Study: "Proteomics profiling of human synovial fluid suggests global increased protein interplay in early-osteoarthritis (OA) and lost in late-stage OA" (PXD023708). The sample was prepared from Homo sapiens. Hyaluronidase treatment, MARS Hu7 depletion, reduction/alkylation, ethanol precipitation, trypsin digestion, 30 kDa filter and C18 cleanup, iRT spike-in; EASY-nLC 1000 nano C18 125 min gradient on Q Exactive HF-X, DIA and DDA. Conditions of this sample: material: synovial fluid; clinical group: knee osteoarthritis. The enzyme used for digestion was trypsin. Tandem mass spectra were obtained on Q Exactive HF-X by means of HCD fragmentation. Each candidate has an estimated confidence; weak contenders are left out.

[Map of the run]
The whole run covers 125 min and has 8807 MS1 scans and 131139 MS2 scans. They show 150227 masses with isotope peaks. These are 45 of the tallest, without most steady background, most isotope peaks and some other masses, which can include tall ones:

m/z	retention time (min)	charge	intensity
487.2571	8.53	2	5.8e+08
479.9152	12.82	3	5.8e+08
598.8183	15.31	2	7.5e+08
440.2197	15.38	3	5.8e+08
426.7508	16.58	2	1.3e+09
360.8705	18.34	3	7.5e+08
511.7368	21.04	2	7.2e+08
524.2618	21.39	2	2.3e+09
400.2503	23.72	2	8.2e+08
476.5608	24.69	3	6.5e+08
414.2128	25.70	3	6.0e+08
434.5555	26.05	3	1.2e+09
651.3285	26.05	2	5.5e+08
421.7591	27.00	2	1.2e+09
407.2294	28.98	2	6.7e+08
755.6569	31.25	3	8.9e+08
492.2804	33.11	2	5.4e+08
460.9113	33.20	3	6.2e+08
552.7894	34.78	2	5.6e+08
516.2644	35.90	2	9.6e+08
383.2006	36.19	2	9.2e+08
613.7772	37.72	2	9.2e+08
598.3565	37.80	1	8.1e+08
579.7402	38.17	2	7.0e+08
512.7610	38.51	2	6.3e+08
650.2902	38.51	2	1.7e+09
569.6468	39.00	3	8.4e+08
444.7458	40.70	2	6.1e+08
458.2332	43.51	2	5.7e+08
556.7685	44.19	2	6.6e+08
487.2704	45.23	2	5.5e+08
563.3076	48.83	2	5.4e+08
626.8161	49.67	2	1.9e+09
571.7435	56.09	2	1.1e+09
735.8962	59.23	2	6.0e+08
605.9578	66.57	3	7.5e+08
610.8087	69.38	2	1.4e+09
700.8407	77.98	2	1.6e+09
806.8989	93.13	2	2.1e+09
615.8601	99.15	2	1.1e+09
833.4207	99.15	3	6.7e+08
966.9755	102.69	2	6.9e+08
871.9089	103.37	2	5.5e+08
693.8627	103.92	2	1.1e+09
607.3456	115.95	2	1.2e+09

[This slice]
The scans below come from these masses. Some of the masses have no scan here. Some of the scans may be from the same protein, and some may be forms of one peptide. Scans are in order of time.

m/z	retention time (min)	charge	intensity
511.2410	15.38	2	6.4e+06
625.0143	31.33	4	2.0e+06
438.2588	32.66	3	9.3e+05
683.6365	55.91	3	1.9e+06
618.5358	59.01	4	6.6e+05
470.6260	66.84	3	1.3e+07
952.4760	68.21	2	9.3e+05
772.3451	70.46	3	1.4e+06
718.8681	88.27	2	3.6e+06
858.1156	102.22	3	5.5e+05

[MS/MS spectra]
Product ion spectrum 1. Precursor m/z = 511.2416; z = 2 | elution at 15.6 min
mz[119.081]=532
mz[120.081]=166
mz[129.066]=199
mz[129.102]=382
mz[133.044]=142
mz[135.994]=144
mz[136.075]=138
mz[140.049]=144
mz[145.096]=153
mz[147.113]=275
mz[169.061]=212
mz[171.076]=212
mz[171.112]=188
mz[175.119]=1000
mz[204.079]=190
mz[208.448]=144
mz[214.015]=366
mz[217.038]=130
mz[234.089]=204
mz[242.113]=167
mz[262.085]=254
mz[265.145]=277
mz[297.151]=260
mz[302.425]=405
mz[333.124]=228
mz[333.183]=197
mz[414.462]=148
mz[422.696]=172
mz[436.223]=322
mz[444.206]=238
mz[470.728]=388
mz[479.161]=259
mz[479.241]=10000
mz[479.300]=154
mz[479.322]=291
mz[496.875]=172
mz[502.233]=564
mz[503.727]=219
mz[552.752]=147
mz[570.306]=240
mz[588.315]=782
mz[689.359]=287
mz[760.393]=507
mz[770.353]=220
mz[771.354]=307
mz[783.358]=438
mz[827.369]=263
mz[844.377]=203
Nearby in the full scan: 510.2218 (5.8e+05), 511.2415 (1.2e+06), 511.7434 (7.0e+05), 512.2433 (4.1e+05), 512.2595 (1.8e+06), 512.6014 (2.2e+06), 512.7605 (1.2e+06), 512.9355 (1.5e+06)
Peak labels: 147.113 -> y1, 588.315 -> y5, 689.359 -> y6, 760.393 -> y7, 262.085 -> b2, 333.124 -> b3, 129.102 -> y1-H2O, 570.306 -> y5-H2O, 234.089 -> a2, 502.233 -> p-H2O(2+), 133.044 -> C(cam) immonium
Match: TC[Carbamidomethyl]ATPGTWK
Confidence: 60%

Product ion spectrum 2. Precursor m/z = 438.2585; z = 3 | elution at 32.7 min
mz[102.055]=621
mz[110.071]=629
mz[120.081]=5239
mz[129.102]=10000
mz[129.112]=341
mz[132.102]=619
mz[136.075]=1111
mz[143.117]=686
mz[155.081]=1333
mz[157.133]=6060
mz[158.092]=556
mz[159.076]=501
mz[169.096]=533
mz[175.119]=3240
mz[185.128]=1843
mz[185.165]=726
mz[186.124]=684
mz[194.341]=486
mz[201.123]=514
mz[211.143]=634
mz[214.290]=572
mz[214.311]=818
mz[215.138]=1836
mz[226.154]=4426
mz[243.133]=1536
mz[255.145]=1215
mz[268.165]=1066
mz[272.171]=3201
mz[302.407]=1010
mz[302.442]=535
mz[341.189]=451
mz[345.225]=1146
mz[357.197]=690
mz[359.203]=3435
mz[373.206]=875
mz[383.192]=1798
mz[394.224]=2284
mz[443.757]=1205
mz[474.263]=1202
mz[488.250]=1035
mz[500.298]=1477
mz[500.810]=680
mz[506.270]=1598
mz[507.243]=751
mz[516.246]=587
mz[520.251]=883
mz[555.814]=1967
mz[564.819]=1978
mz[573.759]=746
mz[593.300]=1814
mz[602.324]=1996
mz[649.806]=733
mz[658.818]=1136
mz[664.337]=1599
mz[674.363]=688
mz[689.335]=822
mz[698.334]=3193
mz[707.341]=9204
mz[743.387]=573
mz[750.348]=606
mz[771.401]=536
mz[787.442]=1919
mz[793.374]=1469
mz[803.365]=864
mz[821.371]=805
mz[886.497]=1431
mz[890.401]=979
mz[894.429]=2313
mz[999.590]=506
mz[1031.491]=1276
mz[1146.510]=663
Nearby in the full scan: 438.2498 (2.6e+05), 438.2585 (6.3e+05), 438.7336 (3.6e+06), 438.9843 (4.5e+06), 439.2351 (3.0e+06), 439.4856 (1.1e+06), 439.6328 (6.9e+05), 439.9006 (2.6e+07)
Peak labels: 175.119 -> y1, 345.225 -> y3, 474.263 -> y4, 602.324 -> y5, 787.442 -> y6, 394.224 -> y6(2+), 886.497 -> y7, 443.757 -> y7(2+), 999.590 -> y8, 500.298 -> y8(2+), 564.819 -> y9(2+), 185.128 -> b2, 158.092 -> y1-NH3, 555.814 -> y9-H2O(2+), 157.133 -> a2, 102.055 -> E immonium, 129.112 -> R immonium
Match: ALELVK[Carbamidomethyl]QEGLR
Confidence: 90%

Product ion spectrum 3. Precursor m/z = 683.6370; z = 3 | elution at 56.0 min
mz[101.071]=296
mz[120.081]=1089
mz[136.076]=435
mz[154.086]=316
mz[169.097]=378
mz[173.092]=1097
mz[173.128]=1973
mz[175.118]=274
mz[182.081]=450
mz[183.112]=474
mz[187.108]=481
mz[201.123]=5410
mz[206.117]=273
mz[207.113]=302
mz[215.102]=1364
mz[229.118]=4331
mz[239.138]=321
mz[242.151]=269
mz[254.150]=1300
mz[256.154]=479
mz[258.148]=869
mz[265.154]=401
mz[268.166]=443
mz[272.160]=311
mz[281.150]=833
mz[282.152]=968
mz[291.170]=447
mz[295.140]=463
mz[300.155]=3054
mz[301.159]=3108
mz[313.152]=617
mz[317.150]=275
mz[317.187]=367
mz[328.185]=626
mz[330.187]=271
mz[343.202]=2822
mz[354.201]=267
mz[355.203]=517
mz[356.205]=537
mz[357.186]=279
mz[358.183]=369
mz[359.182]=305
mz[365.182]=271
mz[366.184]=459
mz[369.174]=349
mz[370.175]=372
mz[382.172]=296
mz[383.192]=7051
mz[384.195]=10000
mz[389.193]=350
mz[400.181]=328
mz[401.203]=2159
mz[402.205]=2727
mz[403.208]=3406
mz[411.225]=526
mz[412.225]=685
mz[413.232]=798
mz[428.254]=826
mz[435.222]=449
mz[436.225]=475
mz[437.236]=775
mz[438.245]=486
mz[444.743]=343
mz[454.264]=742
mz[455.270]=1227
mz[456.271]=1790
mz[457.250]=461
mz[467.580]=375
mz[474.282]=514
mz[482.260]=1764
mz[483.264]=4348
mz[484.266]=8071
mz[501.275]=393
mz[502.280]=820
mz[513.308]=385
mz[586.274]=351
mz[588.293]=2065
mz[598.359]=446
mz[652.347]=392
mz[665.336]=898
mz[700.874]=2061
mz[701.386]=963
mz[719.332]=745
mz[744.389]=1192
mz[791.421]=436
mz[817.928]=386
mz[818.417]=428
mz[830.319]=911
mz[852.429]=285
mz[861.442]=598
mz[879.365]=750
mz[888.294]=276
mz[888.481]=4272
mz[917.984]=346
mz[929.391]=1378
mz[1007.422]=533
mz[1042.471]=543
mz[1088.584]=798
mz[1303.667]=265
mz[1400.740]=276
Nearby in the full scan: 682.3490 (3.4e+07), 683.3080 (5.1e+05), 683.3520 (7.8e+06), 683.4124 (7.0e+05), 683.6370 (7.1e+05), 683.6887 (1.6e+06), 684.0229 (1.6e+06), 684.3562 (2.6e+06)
Peak labels: 175.118 -> y1, 588.293 -> y5, 719.332 -> y6, 879.365 -> y7, 1007.422 -> y8, 830.319 -> b7, 929.391 -> b8, 1042.471 -> b9, 101.071 -> Q immonium
Match: DRQDGEEVLQC[Carbamidomethyl]MPVC[Carbamidomethyl]GR
Confidence: 75%

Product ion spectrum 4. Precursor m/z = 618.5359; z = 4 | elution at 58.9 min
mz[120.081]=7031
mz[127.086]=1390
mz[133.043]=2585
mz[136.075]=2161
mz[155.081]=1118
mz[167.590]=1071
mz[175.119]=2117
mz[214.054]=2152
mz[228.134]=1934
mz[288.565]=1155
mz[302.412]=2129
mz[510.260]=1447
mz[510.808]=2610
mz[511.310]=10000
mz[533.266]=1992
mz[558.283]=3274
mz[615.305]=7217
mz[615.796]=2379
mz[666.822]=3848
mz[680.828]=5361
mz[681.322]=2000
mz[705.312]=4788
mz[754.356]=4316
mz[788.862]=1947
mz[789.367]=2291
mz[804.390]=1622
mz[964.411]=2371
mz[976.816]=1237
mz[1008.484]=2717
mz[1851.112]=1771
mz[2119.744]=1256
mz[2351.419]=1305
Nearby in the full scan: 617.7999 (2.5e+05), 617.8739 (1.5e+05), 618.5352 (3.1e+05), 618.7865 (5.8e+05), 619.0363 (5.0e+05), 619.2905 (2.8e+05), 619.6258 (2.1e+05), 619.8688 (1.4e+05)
Peak labels: 175.119 -> y1, 533.266 -> y4, 705.312 -> y6, 804.390 -> y7, 964.411 -> y8, 558.283 -> b9(2+), 615.305 -> b10(2+), 680.828 -> b11(2+), 754.356 -> b12(2+), 120.081 -> F immonium, 133.043 -> C(cam) immonium
Match: RQRPEVFSDNMFC[Carbamidomethyl]VGDETQR
Confidence: 90%

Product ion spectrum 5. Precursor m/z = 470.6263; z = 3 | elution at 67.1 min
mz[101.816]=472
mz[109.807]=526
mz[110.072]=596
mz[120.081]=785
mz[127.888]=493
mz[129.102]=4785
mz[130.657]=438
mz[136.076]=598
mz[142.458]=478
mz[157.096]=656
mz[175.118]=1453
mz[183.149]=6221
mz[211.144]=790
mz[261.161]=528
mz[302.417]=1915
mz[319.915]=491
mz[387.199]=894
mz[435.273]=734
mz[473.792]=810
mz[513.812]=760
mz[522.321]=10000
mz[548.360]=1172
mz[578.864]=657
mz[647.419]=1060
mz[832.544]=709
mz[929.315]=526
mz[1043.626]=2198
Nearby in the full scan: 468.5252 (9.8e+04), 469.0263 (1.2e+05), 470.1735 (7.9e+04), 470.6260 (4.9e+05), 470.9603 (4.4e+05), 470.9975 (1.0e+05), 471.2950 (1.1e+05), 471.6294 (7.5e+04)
Peak labels: no assignments
Match: not identified

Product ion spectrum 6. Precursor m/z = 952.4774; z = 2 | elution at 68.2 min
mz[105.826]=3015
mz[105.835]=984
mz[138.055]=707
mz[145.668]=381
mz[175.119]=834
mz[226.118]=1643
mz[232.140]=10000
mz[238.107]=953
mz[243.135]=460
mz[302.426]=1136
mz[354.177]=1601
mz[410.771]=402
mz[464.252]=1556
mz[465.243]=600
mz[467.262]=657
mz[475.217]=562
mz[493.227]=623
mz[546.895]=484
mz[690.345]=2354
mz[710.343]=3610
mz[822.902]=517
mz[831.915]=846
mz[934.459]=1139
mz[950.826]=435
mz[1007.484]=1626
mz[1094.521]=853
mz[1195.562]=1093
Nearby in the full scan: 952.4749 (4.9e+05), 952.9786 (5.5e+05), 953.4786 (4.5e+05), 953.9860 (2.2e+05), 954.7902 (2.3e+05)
Peak labels: 464.252 -> y4, 690.345 -> y6, 1007.484 -> y9, 1094.521 -> y10, 1195.562 -> y11, 243.135 -> b2, 710.343 -> y13-NH3(2+), 822.902 -> y15-NH3(2+), 354.177 -> int. PQQ, 467.262 -> int. LPQQ
Match: ELPQQLTSPGYPEPYGK
Confidence: 90%

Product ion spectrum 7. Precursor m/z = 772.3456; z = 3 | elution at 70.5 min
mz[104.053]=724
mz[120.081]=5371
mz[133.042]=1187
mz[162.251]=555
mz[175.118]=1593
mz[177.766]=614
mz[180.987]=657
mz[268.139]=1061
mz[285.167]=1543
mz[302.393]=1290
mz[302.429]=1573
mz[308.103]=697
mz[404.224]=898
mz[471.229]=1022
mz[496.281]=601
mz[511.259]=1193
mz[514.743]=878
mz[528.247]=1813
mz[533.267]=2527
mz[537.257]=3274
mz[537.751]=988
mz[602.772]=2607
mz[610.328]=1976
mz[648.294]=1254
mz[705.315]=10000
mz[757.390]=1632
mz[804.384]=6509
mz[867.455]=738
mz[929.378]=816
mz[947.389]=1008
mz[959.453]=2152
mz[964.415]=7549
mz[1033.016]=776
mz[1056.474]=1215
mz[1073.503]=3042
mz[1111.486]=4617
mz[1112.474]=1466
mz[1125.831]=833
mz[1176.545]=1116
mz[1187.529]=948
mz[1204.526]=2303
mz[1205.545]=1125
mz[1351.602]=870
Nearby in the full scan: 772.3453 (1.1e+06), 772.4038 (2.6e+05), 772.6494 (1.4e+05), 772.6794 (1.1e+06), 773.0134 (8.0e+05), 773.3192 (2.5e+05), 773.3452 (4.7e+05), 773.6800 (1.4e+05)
Relative to scan 4, this peptide measures about 156.10 Da lighter. The peaks in common include that scan's y1, y4, y6, y7 and y8. Moved by the same mass, divided by the ion's charge: that scan's b10(2+) to 537.257 (b9(2+) here), b11(2+) to 602.772 (b10(2+) here).
Peak labels: 175.118 -> y1, 404.224 -> y3, 533.267 -> y4, 648.294 -> y5, 705.315 -> y6, 804.384 -> y7, 964.415 -> y8, 1111.486 -> y9, 285.167 -> b2, 511.259 -> b4, 610.328 -> b5, 757.390 -> b6, 959.453 -> b8, 1073.503 -> b9, 537.257 -> b9(2+), 1204.526 -> b10, 602.772 -> b10(2+), 1351.602 -> b11, 947.389 -> y8-NH3, 268.139 -> b2-NH3, 471.229 -> b8-H2O(2+), 1056.474 -> b9-NH3, 528.247 -> b9-H2O(2+), 1187.529 -> b10-NH3, 1176.545 -> a10, 308.103 -> int. FC[Carbamidomethyl], 104.053 -> M immonium, 120.081 -> F immonium, 133.042 -> C(cam) immonium
Match: QRPEVFSDNMFC[Carbamidomethyl]VGDETQR
Confidence: 99%

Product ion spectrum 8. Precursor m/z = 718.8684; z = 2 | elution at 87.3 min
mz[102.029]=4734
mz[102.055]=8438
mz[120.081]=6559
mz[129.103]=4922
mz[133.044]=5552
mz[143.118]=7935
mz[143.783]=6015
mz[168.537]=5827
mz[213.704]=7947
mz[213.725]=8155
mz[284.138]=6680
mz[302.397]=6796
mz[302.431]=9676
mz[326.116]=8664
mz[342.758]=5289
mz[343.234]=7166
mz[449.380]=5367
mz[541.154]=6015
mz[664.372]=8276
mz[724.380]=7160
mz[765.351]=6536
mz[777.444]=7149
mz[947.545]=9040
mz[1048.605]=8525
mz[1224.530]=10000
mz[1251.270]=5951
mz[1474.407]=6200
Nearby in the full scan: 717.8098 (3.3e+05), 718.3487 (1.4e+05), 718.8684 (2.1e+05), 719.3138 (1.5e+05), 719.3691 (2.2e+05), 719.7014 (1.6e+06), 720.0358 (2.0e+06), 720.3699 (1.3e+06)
Peak labels: 343.234 -> y3, 664.372 -> y6, 777.444 -> y7, 947.545 -> y9, 1048.605 -> y10, 129.103 -> y1-H2O, 102.055 -> E immonium, 120.081 -> F immonium
Match: DGSETGLLSSFPVK
Confidence: 90%

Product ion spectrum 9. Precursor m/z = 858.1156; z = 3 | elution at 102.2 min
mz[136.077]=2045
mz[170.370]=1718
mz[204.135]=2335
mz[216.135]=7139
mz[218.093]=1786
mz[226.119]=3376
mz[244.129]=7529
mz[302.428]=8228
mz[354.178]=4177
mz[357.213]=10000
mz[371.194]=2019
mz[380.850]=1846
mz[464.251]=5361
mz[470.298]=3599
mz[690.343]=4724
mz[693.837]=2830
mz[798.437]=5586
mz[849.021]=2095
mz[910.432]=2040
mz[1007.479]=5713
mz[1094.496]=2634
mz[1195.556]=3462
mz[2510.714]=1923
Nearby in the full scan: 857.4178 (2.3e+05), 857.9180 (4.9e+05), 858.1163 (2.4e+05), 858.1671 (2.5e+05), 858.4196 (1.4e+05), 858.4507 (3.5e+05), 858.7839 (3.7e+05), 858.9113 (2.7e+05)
Relative to scan 6, this peptide measures about 668.38 Da heavier. The peaks in common include that scan's y4, y6, y9 and y11.
Peak labels: 204.135 -> y2, 464.251 -> y4, 690.343 -> y6, 910.432 -> y8, 1007.479 -> y9, 1195.556 -> y11, 244.129 -> b3, 357.213 -> b4, 470.298 -> b5, 798.437 -> b8, 226.119 -> b3-H2O, 216.135 -> a3, 354.178 -> int. PQQ, 371.194 -> int. QEL, 136.077 -> Y immonium
Match: GSVLLAQELPQQLTSPGYPEPYGK
Confidence: 90%

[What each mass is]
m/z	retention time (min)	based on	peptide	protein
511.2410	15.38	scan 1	TC[Carbamidomethyl]ATPGTWK (uncertain)	C1RL, if the peptide is right
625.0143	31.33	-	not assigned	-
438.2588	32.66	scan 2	ALELVK[Carbamidomethyl]QEGLR	PLTP
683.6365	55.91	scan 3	DRQDGEEVLQC[Carbamidomethyl]MPVC[Carbamidomethyl]GR (uncertain)	C1RL, if the peptide is right
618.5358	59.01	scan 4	RQRPEVFSDNMFC[Carbamidomethyl]VGDETQR	C1RL
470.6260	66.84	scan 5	not assigned	-
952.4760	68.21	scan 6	ELPQQLTSPGYPEPYGK	C1RL
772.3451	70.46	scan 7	QRPEVFSDNMFC[Carbamidomethyl]VGDETQR	C1RL
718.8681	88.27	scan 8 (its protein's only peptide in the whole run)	DGSETGLLSSFPVK	CDON (rests on one peptide)
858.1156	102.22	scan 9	GSVLLAQELPQQLTSPGYPEPYGK	C1RL

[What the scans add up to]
- Scans 4, 6, 7 and 9: 4 peptides of Complement C1r subcomponent-like protein (C1RL, Q9NZP8). These scans cover residues 40-63 and 409-428 of its 487 residues. Scans 1 and 3 may belong here too.